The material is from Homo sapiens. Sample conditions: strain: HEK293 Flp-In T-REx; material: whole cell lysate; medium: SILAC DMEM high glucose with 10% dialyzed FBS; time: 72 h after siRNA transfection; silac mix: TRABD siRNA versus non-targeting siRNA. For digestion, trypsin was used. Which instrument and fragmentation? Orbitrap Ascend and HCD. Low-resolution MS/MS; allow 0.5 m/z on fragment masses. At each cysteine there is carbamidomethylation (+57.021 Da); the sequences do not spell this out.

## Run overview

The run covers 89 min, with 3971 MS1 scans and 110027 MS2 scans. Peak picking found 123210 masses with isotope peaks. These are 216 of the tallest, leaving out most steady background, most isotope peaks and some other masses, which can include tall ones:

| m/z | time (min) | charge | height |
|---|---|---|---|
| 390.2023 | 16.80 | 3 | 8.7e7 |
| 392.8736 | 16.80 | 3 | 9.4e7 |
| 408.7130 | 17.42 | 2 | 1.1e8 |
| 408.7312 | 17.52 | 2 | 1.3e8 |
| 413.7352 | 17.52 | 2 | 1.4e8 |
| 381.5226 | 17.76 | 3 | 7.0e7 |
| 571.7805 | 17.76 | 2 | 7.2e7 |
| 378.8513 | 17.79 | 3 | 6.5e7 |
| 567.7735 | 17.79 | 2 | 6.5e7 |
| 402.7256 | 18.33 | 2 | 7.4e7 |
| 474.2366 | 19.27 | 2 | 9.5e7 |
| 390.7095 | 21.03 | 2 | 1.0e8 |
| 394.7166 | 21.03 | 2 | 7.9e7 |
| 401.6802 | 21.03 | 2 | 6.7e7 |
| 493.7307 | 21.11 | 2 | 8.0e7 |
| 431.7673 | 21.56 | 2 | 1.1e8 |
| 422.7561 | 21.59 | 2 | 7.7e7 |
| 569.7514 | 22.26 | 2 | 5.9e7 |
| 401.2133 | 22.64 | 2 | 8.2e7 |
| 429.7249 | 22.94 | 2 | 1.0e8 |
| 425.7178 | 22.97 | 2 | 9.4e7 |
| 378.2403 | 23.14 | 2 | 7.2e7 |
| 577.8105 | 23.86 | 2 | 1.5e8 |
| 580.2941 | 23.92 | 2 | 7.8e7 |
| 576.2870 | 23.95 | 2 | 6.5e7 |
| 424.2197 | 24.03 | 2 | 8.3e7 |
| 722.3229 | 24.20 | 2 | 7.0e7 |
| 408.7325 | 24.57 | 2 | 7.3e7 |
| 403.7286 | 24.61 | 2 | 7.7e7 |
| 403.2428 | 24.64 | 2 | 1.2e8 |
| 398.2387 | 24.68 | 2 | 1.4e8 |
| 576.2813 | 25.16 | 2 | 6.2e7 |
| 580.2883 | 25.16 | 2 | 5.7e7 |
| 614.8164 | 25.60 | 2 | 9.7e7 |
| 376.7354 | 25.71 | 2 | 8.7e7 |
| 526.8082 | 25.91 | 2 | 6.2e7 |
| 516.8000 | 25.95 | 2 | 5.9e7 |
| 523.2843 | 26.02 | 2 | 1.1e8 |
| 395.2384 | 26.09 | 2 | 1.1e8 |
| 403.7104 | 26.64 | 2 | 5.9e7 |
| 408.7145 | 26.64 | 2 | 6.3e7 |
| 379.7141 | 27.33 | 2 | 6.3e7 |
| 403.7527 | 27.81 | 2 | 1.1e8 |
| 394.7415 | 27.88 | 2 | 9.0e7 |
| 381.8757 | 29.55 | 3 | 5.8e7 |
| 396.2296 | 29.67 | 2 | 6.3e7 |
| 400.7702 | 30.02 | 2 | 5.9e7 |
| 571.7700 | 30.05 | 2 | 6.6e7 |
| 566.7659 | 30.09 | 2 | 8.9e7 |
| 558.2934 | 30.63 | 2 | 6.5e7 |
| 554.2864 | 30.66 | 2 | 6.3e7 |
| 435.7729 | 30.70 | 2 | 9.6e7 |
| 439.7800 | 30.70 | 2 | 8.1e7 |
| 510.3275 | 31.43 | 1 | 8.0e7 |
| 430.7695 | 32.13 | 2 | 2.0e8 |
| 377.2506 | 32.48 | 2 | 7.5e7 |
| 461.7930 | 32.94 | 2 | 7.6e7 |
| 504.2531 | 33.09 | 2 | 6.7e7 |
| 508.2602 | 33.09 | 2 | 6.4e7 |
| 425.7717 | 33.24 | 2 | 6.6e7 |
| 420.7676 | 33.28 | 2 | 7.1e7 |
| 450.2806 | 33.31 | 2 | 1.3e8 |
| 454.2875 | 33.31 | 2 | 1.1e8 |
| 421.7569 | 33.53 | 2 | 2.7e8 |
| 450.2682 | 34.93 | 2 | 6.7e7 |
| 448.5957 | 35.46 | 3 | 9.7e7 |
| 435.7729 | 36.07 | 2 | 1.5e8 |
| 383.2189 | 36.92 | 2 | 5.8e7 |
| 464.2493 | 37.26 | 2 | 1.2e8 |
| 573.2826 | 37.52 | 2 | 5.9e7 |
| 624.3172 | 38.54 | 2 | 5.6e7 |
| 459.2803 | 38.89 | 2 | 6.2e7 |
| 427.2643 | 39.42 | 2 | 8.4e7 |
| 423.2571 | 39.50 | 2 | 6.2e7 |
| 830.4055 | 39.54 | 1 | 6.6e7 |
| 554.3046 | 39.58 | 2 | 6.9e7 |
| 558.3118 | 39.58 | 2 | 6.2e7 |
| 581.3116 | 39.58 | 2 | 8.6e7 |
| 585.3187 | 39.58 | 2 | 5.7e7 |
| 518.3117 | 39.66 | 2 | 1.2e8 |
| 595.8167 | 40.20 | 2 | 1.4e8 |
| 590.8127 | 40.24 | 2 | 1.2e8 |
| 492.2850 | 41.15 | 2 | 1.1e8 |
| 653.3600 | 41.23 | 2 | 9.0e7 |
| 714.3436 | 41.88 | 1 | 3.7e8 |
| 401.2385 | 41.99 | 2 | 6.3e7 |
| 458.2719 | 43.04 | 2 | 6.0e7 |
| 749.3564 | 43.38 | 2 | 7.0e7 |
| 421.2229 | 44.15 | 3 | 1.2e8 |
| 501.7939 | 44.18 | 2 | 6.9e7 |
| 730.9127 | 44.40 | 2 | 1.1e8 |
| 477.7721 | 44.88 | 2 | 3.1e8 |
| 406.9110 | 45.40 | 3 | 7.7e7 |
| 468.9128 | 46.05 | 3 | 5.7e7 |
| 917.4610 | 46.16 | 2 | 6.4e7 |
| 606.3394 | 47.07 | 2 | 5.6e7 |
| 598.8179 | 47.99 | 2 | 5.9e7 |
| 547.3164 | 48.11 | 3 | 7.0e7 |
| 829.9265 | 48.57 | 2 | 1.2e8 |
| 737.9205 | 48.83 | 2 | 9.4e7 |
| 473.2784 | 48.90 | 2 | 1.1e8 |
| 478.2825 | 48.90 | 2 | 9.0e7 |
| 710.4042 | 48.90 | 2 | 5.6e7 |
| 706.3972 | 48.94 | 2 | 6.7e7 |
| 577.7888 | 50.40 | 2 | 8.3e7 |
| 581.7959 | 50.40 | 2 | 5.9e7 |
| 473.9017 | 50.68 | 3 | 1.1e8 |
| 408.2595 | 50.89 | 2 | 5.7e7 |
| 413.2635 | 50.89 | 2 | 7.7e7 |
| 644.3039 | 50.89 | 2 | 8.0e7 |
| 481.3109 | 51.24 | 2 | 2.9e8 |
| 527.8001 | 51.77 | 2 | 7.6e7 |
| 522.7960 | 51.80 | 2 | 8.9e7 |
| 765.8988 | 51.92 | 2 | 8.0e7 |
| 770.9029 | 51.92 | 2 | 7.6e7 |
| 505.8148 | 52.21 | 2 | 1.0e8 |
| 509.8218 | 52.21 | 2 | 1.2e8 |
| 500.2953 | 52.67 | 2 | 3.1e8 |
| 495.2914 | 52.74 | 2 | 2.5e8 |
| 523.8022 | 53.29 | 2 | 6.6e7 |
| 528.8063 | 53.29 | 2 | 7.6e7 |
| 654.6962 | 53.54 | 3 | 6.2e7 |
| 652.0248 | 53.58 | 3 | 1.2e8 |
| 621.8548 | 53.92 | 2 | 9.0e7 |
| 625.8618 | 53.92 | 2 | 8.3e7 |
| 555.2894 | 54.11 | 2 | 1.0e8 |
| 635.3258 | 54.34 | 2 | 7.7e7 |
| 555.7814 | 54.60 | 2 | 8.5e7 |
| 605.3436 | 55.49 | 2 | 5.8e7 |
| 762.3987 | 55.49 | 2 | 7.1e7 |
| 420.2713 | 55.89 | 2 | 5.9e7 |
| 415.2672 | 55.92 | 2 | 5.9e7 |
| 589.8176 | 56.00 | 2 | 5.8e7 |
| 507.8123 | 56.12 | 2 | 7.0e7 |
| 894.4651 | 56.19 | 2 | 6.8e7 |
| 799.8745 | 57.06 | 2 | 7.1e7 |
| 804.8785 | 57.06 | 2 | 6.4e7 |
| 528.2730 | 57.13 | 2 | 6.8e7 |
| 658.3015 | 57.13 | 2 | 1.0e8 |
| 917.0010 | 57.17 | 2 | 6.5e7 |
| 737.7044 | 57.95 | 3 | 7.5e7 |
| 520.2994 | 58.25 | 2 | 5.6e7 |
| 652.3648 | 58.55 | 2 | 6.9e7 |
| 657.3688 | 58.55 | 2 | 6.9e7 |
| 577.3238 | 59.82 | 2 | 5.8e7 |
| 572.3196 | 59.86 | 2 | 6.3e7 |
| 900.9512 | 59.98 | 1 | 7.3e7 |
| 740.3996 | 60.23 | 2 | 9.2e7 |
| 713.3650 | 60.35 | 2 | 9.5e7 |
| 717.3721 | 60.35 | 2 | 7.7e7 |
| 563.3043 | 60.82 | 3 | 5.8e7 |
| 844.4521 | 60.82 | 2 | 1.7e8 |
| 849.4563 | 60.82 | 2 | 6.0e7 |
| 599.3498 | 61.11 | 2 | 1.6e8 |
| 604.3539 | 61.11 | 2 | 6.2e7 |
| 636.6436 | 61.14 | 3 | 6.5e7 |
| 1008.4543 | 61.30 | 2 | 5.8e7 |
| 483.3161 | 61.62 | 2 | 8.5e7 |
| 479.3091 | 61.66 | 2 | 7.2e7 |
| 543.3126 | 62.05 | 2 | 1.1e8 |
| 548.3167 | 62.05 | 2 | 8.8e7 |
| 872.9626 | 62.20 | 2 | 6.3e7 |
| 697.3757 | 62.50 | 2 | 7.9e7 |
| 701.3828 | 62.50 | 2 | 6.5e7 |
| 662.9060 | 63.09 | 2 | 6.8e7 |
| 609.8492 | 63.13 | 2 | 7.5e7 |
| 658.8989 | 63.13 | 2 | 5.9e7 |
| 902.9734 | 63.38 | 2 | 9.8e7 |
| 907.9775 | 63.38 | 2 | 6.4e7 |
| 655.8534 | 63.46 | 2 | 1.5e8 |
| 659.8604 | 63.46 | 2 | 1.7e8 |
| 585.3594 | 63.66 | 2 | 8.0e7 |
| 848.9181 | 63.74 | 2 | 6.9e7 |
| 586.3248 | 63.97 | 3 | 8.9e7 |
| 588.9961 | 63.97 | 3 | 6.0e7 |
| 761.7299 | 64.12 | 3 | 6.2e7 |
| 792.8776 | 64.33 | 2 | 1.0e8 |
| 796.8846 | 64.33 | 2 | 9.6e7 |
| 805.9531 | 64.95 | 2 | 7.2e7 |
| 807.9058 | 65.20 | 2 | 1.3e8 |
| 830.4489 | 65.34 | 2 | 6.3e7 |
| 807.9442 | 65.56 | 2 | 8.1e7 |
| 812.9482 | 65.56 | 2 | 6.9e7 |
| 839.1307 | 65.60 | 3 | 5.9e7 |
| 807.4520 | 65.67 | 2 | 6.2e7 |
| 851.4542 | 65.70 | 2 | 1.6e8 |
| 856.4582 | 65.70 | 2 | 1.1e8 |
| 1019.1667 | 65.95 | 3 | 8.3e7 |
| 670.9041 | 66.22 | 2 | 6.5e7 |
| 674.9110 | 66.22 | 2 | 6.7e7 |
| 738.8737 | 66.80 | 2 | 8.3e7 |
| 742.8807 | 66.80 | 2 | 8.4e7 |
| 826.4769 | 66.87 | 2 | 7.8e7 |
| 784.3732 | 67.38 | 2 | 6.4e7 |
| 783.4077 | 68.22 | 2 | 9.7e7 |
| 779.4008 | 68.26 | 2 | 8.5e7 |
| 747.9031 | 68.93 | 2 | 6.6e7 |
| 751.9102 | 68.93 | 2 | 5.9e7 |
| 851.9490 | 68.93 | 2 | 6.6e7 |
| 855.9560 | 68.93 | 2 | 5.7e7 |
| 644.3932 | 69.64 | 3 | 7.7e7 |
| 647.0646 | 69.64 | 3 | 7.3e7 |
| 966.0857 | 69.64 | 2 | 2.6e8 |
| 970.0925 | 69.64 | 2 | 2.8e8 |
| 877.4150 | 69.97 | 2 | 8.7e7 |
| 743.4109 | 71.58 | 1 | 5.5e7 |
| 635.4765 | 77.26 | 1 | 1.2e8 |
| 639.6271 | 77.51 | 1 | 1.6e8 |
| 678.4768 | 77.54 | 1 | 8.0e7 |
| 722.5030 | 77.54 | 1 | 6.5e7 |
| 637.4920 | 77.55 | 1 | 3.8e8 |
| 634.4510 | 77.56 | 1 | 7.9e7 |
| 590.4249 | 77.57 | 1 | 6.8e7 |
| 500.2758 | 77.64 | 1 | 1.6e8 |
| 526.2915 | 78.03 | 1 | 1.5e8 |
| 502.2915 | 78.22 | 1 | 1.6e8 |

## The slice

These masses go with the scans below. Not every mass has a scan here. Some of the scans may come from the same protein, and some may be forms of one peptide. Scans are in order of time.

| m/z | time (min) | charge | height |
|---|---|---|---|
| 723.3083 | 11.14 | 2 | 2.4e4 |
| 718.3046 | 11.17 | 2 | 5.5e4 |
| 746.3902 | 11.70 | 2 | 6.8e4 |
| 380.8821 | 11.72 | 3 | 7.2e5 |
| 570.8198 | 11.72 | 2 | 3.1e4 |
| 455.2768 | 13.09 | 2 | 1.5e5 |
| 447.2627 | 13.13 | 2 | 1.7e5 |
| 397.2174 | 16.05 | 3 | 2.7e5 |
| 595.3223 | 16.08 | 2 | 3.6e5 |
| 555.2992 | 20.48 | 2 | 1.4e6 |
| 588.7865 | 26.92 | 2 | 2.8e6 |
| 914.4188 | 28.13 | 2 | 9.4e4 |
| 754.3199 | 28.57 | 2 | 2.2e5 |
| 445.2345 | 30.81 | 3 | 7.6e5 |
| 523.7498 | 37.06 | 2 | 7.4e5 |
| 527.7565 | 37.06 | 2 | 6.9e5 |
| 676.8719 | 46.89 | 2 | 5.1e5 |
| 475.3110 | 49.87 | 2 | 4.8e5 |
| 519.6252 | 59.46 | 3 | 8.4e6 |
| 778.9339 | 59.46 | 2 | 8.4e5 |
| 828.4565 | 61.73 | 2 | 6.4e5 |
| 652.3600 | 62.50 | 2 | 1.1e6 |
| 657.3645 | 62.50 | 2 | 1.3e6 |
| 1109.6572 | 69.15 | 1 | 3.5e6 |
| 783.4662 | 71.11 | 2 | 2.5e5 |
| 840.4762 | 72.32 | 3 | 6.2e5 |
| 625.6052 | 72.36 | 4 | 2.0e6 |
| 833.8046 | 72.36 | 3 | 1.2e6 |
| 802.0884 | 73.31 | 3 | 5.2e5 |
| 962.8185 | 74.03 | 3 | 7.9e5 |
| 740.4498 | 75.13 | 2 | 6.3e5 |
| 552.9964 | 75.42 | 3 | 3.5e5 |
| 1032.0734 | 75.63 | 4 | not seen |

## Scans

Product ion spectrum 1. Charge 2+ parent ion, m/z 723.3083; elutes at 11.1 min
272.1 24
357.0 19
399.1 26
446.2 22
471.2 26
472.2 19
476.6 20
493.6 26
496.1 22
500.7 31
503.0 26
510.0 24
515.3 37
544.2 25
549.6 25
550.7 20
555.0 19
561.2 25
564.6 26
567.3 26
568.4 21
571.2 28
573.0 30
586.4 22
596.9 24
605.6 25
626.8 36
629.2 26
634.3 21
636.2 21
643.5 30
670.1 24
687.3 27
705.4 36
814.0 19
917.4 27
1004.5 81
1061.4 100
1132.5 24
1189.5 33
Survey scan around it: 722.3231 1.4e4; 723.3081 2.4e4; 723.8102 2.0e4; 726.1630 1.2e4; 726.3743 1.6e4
Assignment: AAGGGAGSSEDDAQSR[Label:13C(6)15N(4)] (0.99)
Source protein: Golgi phosphoprotein 3 (GOLPH3, Q9H4A6)
Fragment assignments: 272.1 is y2+, 471.2 is y4+, 586.4 is y5+ or y12-H2O++, 643.5 is y14-H2O++, 917.4 is y8+, 1004.5 is y9+, 1061.4 is y10+, 1132.5 is y11+, 1189.5 is y12+

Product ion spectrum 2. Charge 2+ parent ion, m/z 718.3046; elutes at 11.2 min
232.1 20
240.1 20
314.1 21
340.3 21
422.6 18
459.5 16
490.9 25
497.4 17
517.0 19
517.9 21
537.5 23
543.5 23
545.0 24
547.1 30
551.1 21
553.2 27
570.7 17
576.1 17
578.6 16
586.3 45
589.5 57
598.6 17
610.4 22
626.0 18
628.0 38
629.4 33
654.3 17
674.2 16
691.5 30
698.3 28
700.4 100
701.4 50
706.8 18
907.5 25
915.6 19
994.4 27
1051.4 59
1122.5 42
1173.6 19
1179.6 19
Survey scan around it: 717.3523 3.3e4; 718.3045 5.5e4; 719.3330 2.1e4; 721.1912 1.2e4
Relative to scan 1, this peptide measures about 10.01 Da lighter. Shifted by that mass: that scan's y8+ to 907.5, y9+ to 994.4, y10+ to 1051.4, y11+ to 1122.5, y12+ to 1179.6.
Assignment: AAGGGAGSSEDDAQSR (0.90)
Source protein: Golgi phosphoprotein 3 (GOLPH3, Q9H4A6)
Fragment assignments: 314.1 is b5+, 576.1 is y5+, 691.5 is y6+, 907.5 is y8+, 994.4 is y9+, 1051.4 is y10+, 1122.5 is y11+, 1179.6 is y12+

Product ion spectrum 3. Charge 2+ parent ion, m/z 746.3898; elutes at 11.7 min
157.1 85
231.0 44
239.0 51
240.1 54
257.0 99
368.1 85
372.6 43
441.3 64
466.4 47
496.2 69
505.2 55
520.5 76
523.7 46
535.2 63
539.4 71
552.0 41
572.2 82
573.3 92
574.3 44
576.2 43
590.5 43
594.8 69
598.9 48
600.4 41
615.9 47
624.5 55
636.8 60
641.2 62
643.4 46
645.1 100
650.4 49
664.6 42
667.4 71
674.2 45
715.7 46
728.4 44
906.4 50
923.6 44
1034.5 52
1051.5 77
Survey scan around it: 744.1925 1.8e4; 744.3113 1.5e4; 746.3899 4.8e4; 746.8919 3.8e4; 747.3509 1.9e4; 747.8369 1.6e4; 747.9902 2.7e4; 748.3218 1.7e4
Assignment: ALQQQQQQQQQK[Label:13C(6)15N(2)] (0.60)
Source protein: GRB10-interacting GYF protein 2 (GIGYF2, Q6Y7W6), if the peptide is right
Fragment assignments: 157.1 is a2+, 441.3 is b4+, 539.4 is y4+, 590.5 is y9++, 667.4 is y5+, 923.6 is y7+, 1051.5 is y8+

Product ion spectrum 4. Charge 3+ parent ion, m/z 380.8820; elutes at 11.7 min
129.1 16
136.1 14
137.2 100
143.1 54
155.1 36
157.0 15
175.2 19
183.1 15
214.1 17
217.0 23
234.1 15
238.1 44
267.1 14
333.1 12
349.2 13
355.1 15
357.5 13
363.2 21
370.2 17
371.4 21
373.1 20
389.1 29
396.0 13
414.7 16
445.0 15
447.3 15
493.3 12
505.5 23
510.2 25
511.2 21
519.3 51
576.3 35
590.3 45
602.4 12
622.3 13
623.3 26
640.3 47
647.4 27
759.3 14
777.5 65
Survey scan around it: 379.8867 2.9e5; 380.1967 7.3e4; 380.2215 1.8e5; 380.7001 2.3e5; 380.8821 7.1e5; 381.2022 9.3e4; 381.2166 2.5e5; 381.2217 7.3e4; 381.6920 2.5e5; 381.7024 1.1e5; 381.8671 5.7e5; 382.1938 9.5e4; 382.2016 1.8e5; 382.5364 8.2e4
Assignment: LNK[Label:13C(6)15N(2)]HEENLK[Label:13C(6)15N(2)] (0.99)
Source protein: Large ribosomal subunit protein uL29 (RPL35, P42766)
Fragment assignments: 137.2 is y1-H2O+, 155.1 is y1+, 371.4 is b6-H2O++, 389.1 is y6++, 640.3 is y5+, 759.3 is b6+, 777.5 is y6+

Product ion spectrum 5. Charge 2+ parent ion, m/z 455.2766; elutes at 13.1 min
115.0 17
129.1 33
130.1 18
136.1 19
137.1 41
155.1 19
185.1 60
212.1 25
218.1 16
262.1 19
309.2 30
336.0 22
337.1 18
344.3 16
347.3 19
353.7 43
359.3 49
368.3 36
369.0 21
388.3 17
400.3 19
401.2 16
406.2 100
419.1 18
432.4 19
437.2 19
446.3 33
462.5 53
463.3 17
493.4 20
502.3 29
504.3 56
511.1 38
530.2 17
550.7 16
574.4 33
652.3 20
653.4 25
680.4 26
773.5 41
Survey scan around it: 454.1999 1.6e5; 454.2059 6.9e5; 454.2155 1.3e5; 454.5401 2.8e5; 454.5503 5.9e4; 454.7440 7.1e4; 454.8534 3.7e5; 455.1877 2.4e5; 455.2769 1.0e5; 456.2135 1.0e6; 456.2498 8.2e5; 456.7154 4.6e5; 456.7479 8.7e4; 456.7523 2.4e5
Assignment: K[Label:13C(6)15N(2)]GAAPAPPGK[Label:13C(6)15N(2)] (0.99)
Source protein: Treacle protein (TCOF1, Q13428)
Fragment assignments: 137.1 is y1-H2O+, 155.1 is y1+, 212.1 is y2+, 309.2 is y3+, 406.2 is y4+, 446.3 is precursor-H2O++, 504.3 is b6+, 574.4 is y6+, 680.4 is b8-H2O+, 773.5 is y9+

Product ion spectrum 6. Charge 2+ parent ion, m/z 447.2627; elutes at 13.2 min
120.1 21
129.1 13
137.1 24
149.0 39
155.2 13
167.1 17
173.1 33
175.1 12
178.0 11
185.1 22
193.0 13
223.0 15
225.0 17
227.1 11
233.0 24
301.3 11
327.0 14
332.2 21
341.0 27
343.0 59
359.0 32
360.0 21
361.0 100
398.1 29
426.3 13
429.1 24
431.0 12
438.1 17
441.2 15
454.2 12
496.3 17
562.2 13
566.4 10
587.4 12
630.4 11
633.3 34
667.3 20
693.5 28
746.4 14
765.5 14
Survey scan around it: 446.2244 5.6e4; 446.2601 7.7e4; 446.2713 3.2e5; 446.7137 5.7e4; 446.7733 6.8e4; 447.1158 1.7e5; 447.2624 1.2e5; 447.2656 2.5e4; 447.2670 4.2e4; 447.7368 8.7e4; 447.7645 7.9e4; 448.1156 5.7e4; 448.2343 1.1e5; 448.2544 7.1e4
Assignment: KGAAPAPPGK (0.90)
Source protein: Treacle protein (TCOF1, Q13428)
Fragment assignments: 129.1 is y1-H2O+, 301.3 is y3+, 398.1 is y4+, 496.3 is b6+, 566.4 is y6+, 765.5 is y9+

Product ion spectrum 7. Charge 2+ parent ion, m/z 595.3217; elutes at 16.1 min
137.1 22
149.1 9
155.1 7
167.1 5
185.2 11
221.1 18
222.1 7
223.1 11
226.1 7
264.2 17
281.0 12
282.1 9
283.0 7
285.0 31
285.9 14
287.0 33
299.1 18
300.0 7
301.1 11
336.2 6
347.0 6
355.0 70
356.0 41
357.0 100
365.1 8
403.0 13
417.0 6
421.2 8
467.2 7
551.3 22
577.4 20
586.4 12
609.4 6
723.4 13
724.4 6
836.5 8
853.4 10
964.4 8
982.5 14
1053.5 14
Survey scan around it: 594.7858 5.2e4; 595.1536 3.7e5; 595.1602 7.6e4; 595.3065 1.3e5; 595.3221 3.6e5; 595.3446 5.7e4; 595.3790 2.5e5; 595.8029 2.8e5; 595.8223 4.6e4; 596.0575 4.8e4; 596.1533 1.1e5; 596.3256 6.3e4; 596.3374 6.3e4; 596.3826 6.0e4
Assignment: K[Label:13C(6)15N(2)]AEEDAALQAK[Label:13C(6)15N(2)] (0.90)
Source protein: Treacle protein (TCOF1, Q13428)
Fragment assignments: 137.1 is y1-H2O+, 155.1 is y1+, 226.1 is y2+, 336.2 is y3-H2O+, 467.2 is y4+, 586.4 is precursor-H2O++, 609.4 is y6+, 723.4 is b7+, 853.4 is y8+, 982.5 is y9+, 1053.5 is y10+

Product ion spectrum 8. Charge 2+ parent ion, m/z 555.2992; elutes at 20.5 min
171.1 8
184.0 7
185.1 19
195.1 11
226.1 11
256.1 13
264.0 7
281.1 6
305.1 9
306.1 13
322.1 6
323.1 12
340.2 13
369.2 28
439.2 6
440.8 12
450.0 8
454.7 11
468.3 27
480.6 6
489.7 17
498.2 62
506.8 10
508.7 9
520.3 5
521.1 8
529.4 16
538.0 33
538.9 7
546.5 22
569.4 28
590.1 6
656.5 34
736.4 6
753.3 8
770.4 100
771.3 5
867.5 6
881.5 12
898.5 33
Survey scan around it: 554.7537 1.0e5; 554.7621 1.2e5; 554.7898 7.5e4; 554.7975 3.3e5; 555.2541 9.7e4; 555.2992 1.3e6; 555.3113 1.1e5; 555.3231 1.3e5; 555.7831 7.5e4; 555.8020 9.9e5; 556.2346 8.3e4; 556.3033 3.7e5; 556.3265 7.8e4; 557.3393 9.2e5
Assignment: NPQNSTVLAR[Label:13C(6)15N(4)] (0.99)
Source protein: Treacle protein (TCOF1, Q13428)
Fragment assignments: 184.0 is a2+, 185.1 is y1+, 195.1 is b2-NH3+, 256.1 is y2+, 322.1 is b3-H2O+, 323.1 is b3-NH3+, 340.2 is b3+, 369.2 is y3+, 440.8 is y8-H2O++, 450.0 is y8++, 468.3 is y4+, 498.2 is y9++, 546.5 is precursor-H2O++, 569.4 is y5+, 656.5 is y6+, 770.4 is y7+, 771.3 is y7+ M+1, 881.5 is y8-NH3+, 898.5 is y8+

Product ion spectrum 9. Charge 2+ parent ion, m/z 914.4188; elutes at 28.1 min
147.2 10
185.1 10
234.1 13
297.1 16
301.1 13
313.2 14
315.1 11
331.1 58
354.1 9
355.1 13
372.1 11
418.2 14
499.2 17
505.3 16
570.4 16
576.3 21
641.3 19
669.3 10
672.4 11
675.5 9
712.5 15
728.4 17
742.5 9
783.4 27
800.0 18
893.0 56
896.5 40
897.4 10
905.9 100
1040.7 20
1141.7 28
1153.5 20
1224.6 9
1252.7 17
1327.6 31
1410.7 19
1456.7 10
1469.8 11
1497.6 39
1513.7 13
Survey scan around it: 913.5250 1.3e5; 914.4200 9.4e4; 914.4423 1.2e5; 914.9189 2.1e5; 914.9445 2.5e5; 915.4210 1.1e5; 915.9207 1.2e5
Assignment: EGQGEGETQEAAAATAAAR[Label:13C(6)15N(4)] (0.99)
Source protein: Epiplakin (EPPK1, P58107)
Fragment assignments: 185.1 is y1+, 297.1 is b3-H2O+, 315.1 is b3+, 354.1 is b4-H2O+, 355.1 is b4-NH3+, 372.1 is b4+, 499.2 is y5+, 570.4 is y6+, 641.3 is y7+, 669.3 is b7-H2O+, 712.5 is y8+, 783.4 is y9+, 1040.7 is y11+, 1141.7 is y12+, 1252.7 is y13-H2O+, 1327.6 is y14+, 1456.7 is y15+, 1513.7 is y16+

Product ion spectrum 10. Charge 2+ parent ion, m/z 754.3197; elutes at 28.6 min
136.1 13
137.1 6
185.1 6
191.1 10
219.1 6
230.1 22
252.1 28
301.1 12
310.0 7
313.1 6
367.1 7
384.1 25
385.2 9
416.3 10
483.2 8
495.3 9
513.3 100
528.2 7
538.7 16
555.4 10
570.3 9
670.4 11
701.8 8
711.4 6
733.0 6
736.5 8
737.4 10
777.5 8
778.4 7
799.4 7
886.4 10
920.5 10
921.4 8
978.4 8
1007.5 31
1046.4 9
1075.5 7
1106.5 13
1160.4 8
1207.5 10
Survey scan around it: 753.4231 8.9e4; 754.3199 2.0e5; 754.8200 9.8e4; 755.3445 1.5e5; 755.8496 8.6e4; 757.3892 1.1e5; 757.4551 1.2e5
Assignment: AFENCSEDLQER[Label:13C(6)15N(4)] (0.90)
Source protein: Carbonyl reductase [NADPH] 3 (CBR3, O75828)
Fragment assignments: 185.1 is y1+, 191.1 is a2+, 219.1 is b2+, 555.4 is y4+, 670.4 is y5+, 799.4 is y6+, 886.4 is y7+, 1046.4 is y8+, 1160.4 is y9+

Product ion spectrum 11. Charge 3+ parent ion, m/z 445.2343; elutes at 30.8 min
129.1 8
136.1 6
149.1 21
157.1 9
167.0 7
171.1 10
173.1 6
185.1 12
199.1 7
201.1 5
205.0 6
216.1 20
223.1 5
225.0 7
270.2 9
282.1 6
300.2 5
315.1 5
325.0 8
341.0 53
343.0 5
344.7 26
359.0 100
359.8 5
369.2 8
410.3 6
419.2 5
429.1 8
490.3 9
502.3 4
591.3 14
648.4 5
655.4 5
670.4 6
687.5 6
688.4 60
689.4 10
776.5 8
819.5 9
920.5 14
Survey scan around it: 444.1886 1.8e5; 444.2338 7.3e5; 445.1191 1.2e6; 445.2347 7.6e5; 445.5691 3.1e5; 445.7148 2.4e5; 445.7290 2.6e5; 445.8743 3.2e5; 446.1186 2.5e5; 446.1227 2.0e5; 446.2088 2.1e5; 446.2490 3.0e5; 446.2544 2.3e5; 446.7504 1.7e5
Assignment: TNVVTMPTAHPR[Label:13C(6)15N(4)] (0.99)
Source protein: Treacle protein (TCOF1, Q13428)
Fragment assignments: 185.1 is y1+, 199.1 is b2-NH3+, 216.1 is b2+, 282.1 is y2+, 341.0 is y9+++, 344.7 is y6++, 410.3 is y7++, 419.2 is y3+, 490.3 is y4+, 591.3 is y5+, 670.4 is y6-H2O+, 688.4 is y6+, 689.4 is y6+ M+1, 819.5 is y7+, 920.5 is y8+

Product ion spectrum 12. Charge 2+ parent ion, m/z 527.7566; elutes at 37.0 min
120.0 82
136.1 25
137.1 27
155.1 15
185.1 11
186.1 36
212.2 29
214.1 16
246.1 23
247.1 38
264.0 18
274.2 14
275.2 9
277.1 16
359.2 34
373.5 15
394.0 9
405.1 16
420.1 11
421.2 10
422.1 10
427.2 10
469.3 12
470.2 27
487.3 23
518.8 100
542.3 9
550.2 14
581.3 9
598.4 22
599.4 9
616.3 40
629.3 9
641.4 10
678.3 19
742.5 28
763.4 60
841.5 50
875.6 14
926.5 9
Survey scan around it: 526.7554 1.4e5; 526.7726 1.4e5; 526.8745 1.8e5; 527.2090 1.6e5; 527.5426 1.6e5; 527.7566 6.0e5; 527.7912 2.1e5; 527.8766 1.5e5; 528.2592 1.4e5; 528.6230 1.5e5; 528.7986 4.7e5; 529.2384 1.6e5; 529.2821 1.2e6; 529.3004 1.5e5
Assignment: QYFEQFGK[Label:13C(6)15N(2)] (0.99)
Source protein: RNA-binding protein Musashi homolog 2 (MSI2, Q96DH6) (or a close relative)
Fragment assignments: 120.0 is immonium F, 136.1 is immonium Y, 137.1 is y1-H2O+, 155.1 is y1+, 212.2 is y2+, 264.0 is a2+, 274.2 is b2-H2O+, 359.2 is y3+, 422.1 is b3-NH3+, 470.2 is y4-NH3+, 487.3 is y4+, 518.8 is precursor-H2O++, 550.2 is b4-H2O+, 616.3 is y5+, 678.3 is b5-H2O+, 763.4 is y6+, 926.5 is y7+

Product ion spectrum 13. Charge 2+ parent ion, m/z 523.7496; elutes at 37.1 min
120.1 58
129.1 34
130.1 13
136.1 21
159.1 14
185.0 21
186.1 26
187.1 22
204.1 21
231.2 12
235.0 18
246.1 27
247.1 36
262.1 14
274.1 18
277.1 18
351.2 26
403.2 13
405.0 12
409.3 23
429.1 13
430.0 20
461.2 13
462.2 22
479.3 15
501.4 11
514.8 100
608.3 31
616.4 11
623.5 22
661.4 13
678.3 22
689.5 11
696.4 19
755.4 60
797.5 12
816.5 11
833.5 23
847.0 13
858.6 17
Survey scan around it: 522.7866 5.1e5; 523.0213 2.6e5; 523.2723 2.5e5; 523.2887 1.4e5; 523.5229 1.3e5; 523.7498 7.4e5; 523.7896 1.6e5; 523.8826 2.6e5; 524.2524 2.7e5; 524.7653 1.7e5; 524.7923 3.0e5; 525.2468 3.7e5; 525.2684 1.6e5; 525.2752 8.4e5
Relative to scan 12, the neutral mass is about 8.01 Da lighter. Shifted by that mass: that scan's y2+ to 204.1, y3+ to 351.2, y4+ to 479.3, y5+ to 608.3, y6+ to 755.4.
Assignment: QYFEQFGK (0.99)
Source protein: RNA-binding protein Musashi homolog 2 (MSI2, Q96DH6) (or a close relative)
Fragment assignments: 120.1 is immonium F, 129.1 is y1-H2O+, 136.1 is immonium Y, 186.1 is y2-H2O+, 204.1 is y2+, 274.1 is b2-H2O+, 351.2 is y3+, 479.3 is y4+, 514.8 is precursor-H2O++, 608.3 is y5+, 678.3 is b5-H2O+, 696.4 is b5+, 755.4 is y6+

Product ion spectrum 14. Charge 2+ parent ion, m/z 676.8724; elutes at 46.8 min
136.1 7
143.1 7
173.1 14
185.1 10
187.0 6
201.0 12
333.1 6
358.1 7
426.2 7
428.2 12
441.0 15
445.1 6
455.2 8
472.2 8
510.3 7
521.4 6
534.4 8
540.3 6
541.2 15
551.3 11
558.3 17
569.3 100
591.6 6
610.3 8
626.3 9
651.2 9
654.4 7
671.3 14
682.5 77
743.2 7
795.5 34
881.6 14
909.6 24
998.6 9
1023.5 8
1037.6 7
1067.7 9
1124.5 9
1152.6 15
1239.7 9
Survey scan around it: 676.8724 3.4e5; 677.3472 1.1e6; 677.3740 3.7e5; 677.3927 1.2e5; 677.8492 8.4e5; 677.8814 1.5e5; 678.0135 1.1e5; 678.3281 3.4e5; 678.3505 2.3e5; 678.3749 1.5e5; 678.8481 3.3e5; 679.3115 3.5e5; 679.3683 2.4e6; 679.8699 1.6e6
Assignment: ISDQNIIPSVTR[Label:13C(6)15N(4)] (0.99)
Source protein: GRB10-interacting GYF protein 2 (GIGYF2, Q6Y7W6)
Fragment assignments: 173.1 is a2+, 185.1 is y1+, 201.0 is b2+, 426.2 is b4-H2O+, 472.2 is y4+, 510.3 is y9-H2O++, 540.3 is b5-H2O+, 541.2 is b5-NH3+, 551.3 is y5-H2O+, 558.3 is b5+, 569.3 is y5+, 654.4 is b6-NH3+, 671.3 is b6+, 682.5 is y6+, 795.5 is y7+, 881.6 is b8+, 909.6 is y8+, 1037.6 is y9+, 1067.7 is b10+, 1152.6 is y10+, 1239.7 is y11+

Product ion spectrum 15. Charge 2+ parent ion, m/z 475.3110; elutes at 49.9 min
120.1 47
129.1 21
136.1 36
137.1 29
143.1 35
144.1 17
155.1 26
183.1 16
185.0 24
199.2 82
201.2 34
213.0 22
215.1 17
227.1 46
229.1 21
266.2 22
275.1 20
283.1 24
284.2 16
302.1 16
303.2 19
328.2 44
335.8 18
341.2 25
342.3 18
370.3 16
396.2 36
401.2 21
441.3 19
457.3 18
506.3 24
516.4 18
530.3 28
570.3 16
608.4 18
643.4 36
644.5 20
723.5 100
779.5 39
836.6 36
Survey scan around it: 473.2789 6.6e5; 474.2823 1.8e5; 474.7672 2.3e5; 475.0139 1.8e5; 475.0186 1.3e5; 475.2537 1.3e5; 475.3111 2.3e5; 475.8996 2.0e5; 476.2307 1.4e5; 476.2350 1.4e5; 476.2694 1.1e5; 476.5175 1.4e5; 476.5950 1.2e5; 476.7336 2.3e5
Assignment: IIDLVLQK[Label:13C(6)15N(2)] (0.99)
Source protein: Importin-8 (IPO8, O15397)
Fragment assignments: 155.1 is y1+, 199.2 is a2+, 227.1 is b2+, 283.1 is y2+, 396.2 is y3+, 608.4 is y5+, 723.5 is y6+, 836.6 is y7+

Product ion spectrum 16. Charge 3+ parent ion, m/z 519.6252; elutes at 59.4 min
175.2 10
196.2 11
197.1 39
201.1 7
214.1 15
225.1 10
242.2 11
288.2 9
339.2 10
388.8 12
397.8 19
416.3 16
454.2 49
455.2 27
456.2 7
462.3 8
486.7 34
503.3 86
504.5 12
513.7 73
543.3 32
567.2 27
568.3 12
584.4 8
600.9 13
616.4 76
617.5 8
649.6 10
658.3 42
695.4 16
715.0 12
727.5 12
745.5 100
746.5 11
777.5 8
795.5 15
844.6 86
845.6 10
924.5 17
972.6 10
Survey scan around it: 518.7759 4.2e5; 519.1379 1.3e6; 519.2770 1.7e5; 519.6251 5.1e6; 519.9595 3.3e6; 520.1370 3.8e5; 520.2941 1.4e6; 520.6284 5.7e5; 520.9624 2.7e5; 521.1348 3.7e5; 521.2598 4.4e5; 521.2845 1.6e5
Assignment: QLDDLKVELSQLR (0.99)
Source protein: Large ribosomal subunit protein uL29 (RPL35, P42766)
Fragment assignments: 175.2 is y1+, 214.1 is a2+, 225.1 is b2-NH3+, 242.2 is b2+, 288.2 is y2+, 339.2 is b3-H2O+, 397.8 is b7-H2O++, 416.3 is y3+, 454.2 is b4-H2O+, 462.3 is b8-H2O++, 486.7 is y8++, 503.3 is y4+, 513.7 is precursor-H2O+++, 543.3 is y9++, 567.2 is b5-H2O+, 600.9 is y10++, 616.4 is y5+, 617.5 is y5+ M+1, 649.6 is y11-H2O++, 658.3 is y11++, 695.4 is b6-H2O+, 715.0 is y12++, 727.5 is y6-H2O+, 745.5 is y6+, 746.5 is y6+ M+1, 795.5 is b7-NH3+, 844.6 is y7+, 845.6 is y7+ M+1, 924.5 is b8-NH3+, 972.6 is y8+

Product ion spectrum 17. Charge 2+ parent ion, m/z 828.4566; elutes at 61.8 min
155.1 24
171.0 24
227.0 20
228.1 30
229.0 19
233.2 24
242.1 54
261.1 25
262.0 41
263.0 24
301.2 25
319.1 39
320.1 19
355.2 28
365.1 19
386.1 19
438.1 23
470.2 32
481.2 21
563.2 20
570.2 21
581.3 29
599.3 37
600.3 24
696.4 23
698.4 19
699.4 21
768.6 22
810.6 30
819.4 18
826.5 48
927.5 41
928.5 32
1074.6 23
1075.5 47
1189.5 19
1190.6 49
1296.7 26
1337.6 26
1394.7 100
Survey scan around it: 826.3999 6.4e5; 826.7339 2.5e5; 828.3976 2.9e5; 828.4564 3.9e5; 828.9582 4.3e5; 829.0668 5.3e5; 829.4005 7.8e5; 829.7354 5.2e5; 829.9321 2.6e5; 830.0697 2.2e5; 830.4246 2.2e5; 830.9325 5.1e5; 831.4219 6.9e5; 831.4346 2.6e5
Assignment: IFVGGLSANTVVEDVK[Label:13C(6)15N(2)] (0.45)
Source protein: RNA-binding protein Musashi homolog 2 (MSI2, Q96DH6), if the peptide is right
Fragment assignments: 155.1 is y1+, 233.2 is a2+, 261.1 is b2+, 481.2 is y4-NH3+, 696.4 is y6+, 698.4 is y14++, 819.4 is precursor-H2O++, 1296.7 is y13+

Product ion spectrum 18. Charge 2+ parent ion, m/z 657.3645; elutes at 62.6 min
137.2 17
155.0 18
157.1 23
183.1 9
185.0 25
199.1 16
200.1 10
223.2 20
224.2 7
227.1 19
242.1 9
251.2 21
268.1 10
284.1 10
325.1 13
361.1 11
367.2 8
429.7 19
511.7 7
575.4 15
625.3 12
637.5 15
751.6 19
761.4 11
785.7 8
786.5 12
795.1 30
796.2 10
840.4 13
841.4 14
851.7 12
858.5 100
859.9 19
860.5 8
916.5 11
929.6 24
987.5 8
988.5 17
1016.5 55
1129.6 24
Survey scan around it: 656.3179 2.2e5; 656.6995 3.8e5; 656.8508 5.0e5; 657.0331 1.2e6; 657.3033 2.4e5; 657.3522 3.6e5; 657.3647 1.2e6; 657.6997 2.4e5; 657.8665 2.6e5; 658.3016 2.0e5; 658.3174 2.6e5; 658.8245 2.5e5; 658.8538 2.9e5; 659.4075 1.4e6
Assignment: ALLSAPWYLNR[Label:13C(6)15N(4)] (0.99)
Source protein: Beta-hexosaminidase subunit alpha (HEXA, P06865)
Fragment assignments: 157.1 is a2+, 185.0 is y1+ or b2+, 367.2 is b4-H2O+, 429.7 is y6++, 575.4 is y4+, 761.4 is y5+, 841.4 is y6-NH3+, 858.5 is y6+, 929.6 is y7+, 987.5 is a9+, 1016.5 is y8+, 1129.6 is y9+ or b10+

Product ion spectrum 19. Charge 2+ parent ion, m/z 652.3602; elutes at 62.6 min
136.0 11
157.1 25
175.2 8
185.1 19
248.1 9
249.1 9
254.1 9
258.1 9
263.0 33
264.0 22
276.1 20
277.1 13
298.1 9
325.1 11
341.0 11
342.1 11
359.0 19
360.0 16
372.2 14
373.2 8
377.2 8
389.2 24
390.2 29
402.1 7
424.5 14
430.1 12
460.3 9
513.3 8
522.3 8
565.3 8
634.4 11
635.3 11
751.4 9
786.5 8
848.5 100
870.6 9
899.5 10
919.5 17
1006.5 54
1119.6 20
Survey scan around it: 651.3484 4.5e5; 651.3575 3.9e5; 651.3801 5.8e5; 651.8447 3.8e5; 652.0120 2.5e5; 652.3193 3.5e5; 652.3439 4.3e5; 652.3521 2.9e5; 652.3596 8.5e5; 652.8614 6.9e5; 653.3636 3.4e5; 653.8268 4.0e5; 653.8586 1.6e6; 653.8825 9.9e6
Compared with scan 18, this peptide measures about 10.01 Da lighter. Moved by the same mass: that scan's y4+ to 565.3, y5+ to 751.4, y6+ to 848.5, y7+ to 919.5, y8+ to 1006.5.
Assignment: ALLSAPWYLNR (0.99)
Source protein: Beta-hexosaminidase subunit alpha (HEXA, P06865)
Fragment assignments: 136.0 is immonium Y, 157.1 is a2+ or y1-H2O+, 175.2 is y1+, 185.1 is b2+, 298.1 is b3+, 402.1 is y3+, 460.3 is y7++, 565.3 is y4+, 751.4 is y5+, 848.5 is y6+, 919.5 is y7+, 1006.5 is y8+, 1119.6 is y9+

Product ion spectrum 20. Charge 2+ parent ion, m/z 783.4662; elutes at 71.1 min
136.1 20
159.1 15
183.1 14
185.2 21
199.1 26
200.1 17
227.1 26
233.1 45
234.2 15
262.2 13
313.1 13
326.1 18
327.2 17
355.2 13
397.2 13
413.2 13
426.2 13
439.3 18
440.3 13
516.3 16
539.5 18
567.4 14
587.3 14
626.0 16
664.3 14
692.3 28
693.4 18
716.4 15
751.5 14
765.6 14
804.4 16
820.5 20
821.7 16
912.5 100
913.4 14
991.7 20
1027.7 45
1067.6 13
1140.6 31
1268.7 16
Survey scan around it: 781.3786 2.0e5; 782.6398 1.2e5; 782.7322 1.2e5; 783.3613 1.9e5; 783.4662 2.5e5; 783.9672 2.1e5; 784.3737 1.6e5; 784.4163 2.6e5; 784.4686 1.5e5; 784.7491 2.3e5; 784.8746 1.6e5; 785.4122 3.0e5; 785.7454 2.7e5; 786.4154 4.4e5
Assignment: LLAQLDPSLVAFLR[Label:13C(6)15N(4)] (0.99)
Source protein: RNA polymerase II-associated protein 1 (RPAP1, Q9BWH6)
Fragment assignments: 185.2 is y1+, 199.1 is a2+, 227.1 is b2+, 426.2 is b4+, 516.3 is y4+, 539.5 is b5+, 626.0 is y11-H2O++, 751.5 is b7+, 820.5 is b8-H2O+, 912.5 is y8+, 913.4 is y8+ M+1, 1027.7 is y9+, 1140.6 is y10+, 1268.7 is y11+ or b12+

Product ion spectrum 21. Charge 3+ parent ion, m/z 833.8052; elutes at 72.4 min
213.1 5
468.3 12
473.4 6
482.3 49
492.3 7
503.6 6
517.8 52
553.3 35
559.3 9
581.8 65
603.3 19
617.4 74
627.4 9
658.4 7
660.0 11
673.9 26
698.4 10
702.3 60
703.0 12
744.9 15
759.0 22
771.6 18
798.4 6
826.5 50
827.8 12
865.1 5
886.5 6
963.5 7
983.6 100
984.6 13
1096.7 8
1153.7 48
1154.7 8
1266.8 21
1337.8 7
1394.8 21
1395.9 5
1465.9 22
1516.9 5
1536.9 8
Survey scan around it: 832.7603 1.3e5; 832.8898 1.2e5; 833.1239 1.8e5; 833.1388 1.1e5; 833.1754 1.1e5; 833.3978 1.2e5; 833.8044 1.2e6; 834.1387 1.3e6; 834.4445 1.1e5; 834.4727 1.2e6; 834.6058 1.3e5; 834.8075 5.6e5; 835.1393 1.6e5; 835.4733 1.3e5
Assignment: RDELLAQHAAGALGLPDLVAVLTR (0.99)
Source protein: Epiplakin (EPPK1, P58107)
Fragment assignments: 473.4 is b8-H2O++, 482.3 is b8++, 492.3 is y9++, 517.8 is b9++, 553.3 is b10++, 559.3 is y5+, 581.8 is b11++, 617.4 is b12++, 627.4 is b5+, 658.4 is y6+, 673.9 is b13++, 698.4 is b6+, 702.3 is b14++, 759.0 is b15++, 771.6 is y7+, 826.5 is b7+, 827.8 is precursor-H2O+++, 865.1 is b17++, 886.5 is y8+, 963.5 is b8+, 983.6 is y9+, 984.6 is y9+ M+1, 1096.7 is y10+, 1153.7 is y11+, 1154.7 is y11+ M+1, 1266.8 is y12+, 1337.8 is y13+, 1394.8 is y14+, 1395.9 is y14+ M+1, 1465.9 is y15+, 1516.9 is b15+, 1536.9 is y16+

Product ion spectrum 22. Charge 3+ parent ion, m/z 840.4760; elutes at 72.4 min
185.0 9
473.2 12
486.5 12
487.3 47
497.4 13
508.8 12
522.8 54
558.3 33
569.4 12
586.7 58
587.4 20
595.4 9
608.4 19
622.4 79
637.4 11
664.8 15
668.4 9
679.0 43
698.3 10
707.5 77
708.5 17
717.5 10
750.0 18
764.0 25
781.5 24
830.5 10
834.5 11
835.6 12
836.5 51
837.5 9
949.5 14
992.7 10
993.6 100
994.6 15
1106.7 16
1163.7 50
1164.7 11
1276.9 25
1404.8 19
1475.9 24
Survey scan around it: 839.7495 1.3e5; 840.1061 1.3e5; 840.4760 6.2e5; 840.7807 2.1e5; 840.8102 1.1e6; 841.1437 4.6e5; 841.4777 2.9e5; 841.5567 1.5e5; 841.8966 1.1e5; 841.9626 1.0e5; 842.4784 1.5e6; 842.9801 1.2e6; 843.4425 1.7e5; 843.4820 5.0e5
Assignment: R[Label:13C(6)15N(4)]DELLAQHAAGALGLPDLVAVLTR[Label:13C(6)15N(4)] (0.99)
Source protein: Epiplakin (EPPK1, P58107)
Fragment assignments: 185.0 is y1+, 487.3 is b8++, 497.4 is y9++, 522.8 is b9++, 558.3 is b10++, 569.4 is y5+, 586.7 is b11++, 622.4 is b12++, 637.4 is b5+, 668.4 is y6+, 679.0 is b13++, 707.5 is b14++, 764.0 is b15++, 781.5 is y7+, 834.5 is precursor-H2O+++, 836.5 is b7+, 837.5 is b7+ M+1, 993.6 is y9+, 994.6 is y9+ M+1, 1106.7 is y10+, 1163.7 is y11+, 1164.7 is y11+ M+1, 1276.9 is y12+, 1404.8 is y14+, 1475.9 is y15+

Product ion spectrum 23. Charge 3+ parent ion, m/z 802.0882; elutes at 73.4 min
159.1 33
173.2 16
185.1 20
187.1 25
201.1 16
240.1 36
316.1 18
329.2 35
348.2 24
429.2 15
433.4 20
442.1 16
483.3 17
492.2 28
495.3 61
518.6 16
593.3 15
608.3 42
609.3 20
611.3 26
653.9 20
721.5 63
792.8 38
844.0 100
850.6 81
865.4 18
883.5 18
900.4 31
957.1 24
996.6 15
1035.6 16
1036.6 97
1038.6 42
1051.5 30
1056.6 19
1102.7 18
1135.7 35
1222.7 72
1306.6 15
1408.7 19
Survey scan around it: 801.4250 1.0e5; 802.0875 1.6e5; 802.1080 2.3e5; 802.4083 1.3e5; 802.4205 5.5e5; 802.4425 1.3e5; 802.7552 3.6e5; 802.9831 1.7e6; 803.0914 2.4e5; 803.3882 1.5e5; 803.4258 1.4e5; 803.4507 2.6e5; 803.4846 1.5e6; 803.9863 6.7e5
Assignment: VTPGSGALQGQSVSVWELLFYR[Label:13C(6)15N(4)] (0.99)
Source protein: Epiplakin (EPPK1, P58107)
Fragment assignments: 159.1 is immonium W, 173.2 is a2+, 185.1 is y1+, 201.1 is b2+, 348.2 is y2+, 442.1 is b5+, 495.3 is y3+, 608.3 is y4+, 609.3 is y4+ M+1, 721.5 is y5+, 850.6 is y6+, 996.6 is b11+, 1036.6 is y7+, 1102.7 is y20++, 1135.7 is y8+, 1222.7 is y9+, 1408.7 is y11+

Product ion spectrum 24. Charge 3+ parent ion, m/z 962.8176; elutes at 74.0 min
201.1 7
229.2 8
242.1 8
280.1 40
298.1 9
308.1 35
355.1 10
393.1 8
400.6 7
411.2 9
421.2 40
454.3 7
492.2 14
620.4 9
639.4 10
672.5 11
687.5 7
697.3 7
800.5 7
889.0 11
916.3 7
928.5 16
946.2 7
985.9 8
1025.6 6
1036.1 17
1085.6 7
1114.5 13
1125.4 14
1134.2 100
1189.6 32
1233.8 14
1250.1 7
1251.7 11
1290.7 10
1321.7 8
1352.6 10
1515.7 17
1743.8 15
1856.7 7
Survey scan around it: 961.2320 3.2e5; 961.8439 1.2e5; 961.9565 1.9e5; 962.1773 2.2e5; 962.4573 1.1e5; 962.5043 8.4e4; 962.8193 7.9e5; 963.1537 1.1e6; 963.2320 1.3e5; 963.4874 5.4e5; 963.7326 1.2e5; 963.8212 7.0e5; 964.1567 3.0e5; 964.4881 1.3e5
Assignment: CFLAQPVTLLDIYTHWQQTSELGR[Label:13C(6)15N(4)] (0.99)
Source protein: Treacle protein (TCOF1, Q13428)
Fragment assignments: 242.1 is y2+, 280.1 is a2+, 308.1 is b2+, 355.1 is y3+, 393.1 is a3+, 400.6 is y7++, 421.2 is b3+, 492.2 is b4+, 620.4 is b5+, 672.5 is y6+, 800.5 is y7+, 928.5 is y8+, 985.9 is y16++, 1036.1 is y17++, 1085.6 is y18++, 1114.5 is y9+, 1125.4 is y19-H2O++ or y19-NH3++, 1134.2 is y19++, 1189.6 is y20-NH3++ or y20-H2O++, 1233.8 is y21++, 1251.7 is y10+, 1352.6 is y11+, 1515.7 is y12+, 1743.8 is y14+, 1856.7 is y15+

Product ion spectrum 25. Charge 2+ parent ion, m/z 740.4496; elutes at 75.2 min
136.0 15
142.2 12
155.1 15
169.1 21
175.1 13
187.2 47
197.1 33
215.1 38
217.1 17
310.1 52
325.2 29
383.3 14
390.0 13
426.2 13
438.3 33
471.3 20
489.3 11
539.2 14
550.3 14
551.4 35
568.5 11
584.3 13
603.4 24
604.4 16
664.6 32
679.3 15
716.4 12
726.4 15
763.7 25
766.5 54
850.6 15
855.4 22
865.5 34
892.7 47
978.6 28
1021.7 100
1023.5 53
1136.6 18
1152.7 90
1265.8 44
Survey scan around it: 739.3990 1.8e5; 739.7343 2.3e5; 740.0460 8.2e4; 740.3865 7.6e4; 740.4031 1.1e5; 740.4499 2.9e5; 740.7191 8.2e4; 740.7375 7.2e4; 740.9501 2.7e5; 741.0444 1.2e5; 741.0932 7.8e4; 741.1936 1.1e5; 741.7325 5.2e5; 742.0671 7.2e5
Assignment: LTLMEEVLLLGLK[Label:13C(6)15N(2)] (0.99)
Source protein: Golgi phosphoprotein 3 (GOLPH3, Q9H4A6) (or a close relative)
Fragment assignments: 155.1 is y1+, 187.2 is a2+, 197.1 is b2-H2O+, 215.1 is b2+, 310.1 is b3-H2O+, 325.2 is y3+, 438.3 is y4+, 551.4 is y5+, 664.6 is y6+, 763.7 is y7+, 892.7 is y8+, 1021.7 is y9+, 1152.7 is y10+, 1265.8 is y11+

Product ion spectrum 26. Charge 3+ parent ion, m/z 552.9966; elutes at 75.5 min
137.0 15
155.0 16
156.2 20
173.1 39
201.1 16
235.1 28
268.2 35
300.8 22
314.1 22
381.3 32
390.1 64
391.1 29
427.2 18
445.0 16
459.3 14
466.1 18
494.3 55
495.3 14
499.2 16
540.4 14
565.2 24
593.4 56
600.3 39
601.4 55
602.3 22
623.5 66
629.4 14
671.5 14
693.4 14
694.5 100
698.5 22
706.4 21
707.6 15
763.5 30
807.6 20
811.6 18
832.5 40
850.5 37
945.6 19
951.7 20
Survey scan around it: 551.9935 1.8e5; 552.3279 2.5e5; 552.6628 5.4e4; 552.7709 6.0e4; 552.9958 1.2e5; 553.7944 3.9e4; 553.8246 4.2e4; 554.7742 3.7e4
Assignment: DGALHVIGSLAEILLK[Label:13C(6)15N(2)] (0.99)
Source protein: Importin-8 (IPO8, O15397)
Fragment assignments: 155.0 is y1+ or b2-H2O+, 173.1 is b2+, 268.2 is y2+, 381.3 is y3+, 494.3 is y4+ or b5+, 593.4 is b6+, 623.5 is y5+, 694.5 is y6+, 698.5 is y13-H2O++, 706.4 is b7+, 763.5 is b8+, 807.6 is y7+, 832.5 is b9-H2O+, 850.5 is b9+, 945.6 is b10-H2O+, 951.7 is y9+

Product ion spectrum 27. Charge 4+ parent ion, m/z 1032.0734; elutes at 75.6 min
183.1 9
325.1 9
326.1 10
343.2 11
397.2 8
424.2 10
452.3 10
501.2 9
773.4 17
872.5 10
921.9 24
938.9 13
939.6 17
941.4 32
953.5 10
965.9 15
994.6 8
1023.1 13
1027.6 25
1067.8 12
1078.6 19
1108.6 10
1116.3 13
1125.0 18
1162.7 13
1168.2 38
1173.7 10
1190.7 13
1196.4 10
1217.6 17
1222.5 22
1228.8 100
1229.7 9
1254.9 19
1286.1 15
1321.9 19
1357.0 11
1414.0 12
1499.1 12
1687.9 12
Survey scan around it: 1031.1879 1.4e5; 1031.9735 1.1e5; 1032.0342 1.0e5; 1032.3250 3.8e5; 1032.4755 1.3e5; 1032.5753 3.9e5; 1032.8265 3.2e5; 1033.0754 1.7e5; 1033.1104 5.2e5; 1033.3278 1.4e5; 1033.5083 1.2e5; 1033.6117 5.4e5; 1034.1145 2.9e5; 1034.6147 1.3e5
Assignment: QVDVPTLTGAFGILAAHVPTLQVLR[Label:13C(6)15N(4)]PGLVVVHAEDGTTSK[Label:13C(6)15N(2)] (0.90)
Source protein: ATP synthase F(1) complex subunit delta, mitochondrial (ATP5F1D, P30049)
Fragment assignments: 325.1 is b3-H2O+ or y3-H2O+, 326.1 is b3-NH3+ or y3-NH3+, 343.2 is y3+ or b3+, 424.2 is b4-H2O+, 501.2 is y5+, 921.9 is b27+++, 953.5 is y9+, 1027.6 is precursor-H2O++++, 1125.0 is y33+++, 1162.7 is y34+++, 1168.2 is y22++, 1196.4 is y35+++, 1217.6 is y23++, 1228.8 is y36+++, 1286.1 is y24++, 1321.9 is y25++, 1414.0 is y27++, 1499.1 is y29++

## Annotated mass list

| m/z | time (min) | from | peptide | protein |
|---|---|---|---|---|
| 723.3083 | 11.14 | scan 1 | AAGGGAGSSEDDAQSR[Label:13C(6)15N(4)] | GOLPH3 |
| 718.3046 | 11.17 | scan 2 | AAGGGAGSSEDDAQSR | GOLPH3 |
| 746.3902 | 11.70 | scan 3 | ALQQQQQQQQQK[Label:13C(6)15N(2)] (uncertain) | GIGYF2, if the peptide is right |
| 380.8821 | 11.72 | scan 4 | LNK[Label:13C(6)15N(2)]HEENLK[Label:13C(6)15N(2)] | RPL35 |
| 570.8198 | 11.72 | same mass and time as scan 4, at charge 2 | LNK[Label:13C(6)15N(2)]HEENLK[Label:13C(6)15N(2)] | RPL35 |
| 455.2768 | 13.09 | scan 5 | K[Label:13C(6)15N(2)]GAAPAPPGK[Label:13C(6)15N(2)] | TCOF1 |
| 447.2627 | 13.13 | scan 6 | KGAAPAPPGK | TCOF1 |
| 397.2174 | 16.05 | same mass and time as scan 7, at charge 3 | K[Label:13C(6)15N(2)]AEEDAALQAK[Label:13C(6)15N(2)] | TCOF1 |
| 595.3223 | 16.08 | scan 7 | K[Label:13C(6)15N(2)]AEEDAALQAK[Label:13C(6)15N(2)] | TCOF1 |
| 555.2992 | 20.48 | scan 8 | NPQNSTVLAR[Label:13C(6)15N(4)] | TCOF1 |
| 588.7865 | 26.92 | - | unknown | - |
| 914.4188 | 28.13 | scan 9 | EGQGEGETQEAAAATAAAR[Label:13C(6)15N(4)] | EPPK1 |
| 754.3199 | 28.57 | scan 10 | AFENCSEDLQER[Label:13C(6)15N(4)] | CBR3 |
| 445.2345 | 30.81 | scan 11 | TNVVTMPTAHPR[Label:13C(6)15N(4)] | TCOF1 |
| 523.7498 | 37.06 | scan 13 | QYFEQFGK | MSI2 (or a close relative) |
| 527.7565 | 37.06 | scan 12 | QYFEQFGK[Label:13C(6)15N(2)] | MSI2 (or a close relative) |
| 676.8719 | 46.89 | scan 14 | ISDQNIIPSVTR[Label:13C(6)15N(4)] | GIGYF2 |
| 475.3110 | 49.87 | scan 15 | IIDLVLQK[Label:13C(6)15N(2)] | IPO8 |
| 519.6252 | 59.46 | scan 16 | QLDDLKVELSQLR | RPL35 |
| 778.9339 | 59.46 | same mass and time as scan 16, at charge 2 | QLDDLKVELSQLR | RPL35 |
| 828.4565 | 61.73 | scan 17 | IFVGGLSANTVVEDVK[Label:13C(6)15N(2)] (only a guess) | MSI2, if the peptide is right |
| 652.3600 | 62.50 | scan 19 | ALLSAPWYLNR | HEXA |
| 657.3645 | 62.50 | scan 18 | ALLSAPWYLNR[Label:13C(6)15N(4)] | HEXA |
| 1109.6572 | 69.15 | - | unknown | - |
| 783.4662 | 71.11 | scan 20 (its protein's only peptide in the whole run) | LLAQLDPSLVAFLR[Label:13C(6)15N(4)] | RPAP1 (rests on one peptide) |
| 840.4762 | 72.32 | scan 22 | R[Label:13C(6)15N(4)]DELLAQHAAGALGLPDLVAVLTR[Label:13C(6)15N(4)] | EPPK1 |
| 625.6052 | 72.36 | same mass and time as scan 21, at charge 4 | RDELLAQHAAGALGLPDLVAVLTR | EPPK1 |
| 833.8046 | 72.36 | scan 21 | RDELLAQHAAGALGLPDLVAVLTR | EPPK1 |
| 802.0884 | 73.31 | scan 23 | VTPGSGALQGQSVSVWELLFYR[Label:13C(6)15N(4)] | EPPK1 |
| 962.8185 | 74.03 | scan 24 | CFLAQPVTLLDIYTHWQQTSELGR[Label:13C(6)15N(4)] | TCOF1 |
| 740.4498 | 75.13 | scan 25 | LTLMEEVLLLGLK[Label:13C(6)15N(2)] | GOLPH3 (or a close relative) |
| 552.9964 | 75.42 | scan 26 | DGALHVIGSLAEILLK[Label:13C(6)15N(2)] | IPO8 |
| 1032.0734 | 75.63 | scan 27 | QVDVPTLTGAFGILAAHVPTLQVLR[Label:13C(6)15N(4)]PGLVVVHAEDGTTSK[Label:13C(6)15N(2)] | ATP5F1D |

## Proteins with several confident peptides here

- Scans 1, 2 and 25: 2 peptides of Golgi phosphoprotein 3 (GOLPH3, Q9H4A6). These scans cover residues 28-43 and 60-72 of its 298 residues. 1 of the peptides could also come from a close relative.
- Scans 4 and 16: 2 peptides of Large ribosomal subunit protein uL29 (RPL35, P42766). These scans cover residues 20-32 and 95-103 of its 123 residues.
- Scans 5, 6, 7, 8, 11 and 24: 5 peptides of Treacle protein (TCOF1, Q13428). These scans cover residues 38-61, 64-74, 384-393, 833-842 and 1019-1030 of its 1488 residues.
- Scans 9, 21, 22 and 23: 3 peptides of Epiplakin (EPPK1, P58107). These scans cover residues 2440-2461, 2673-2696 and 3681-3699 of its 5088 residues.
- Scans 15 and 26: 2 peptides of Importin-8 (IPO8, O15397). These scans cover residues 431-446 and 639-646 of its 1037 residues.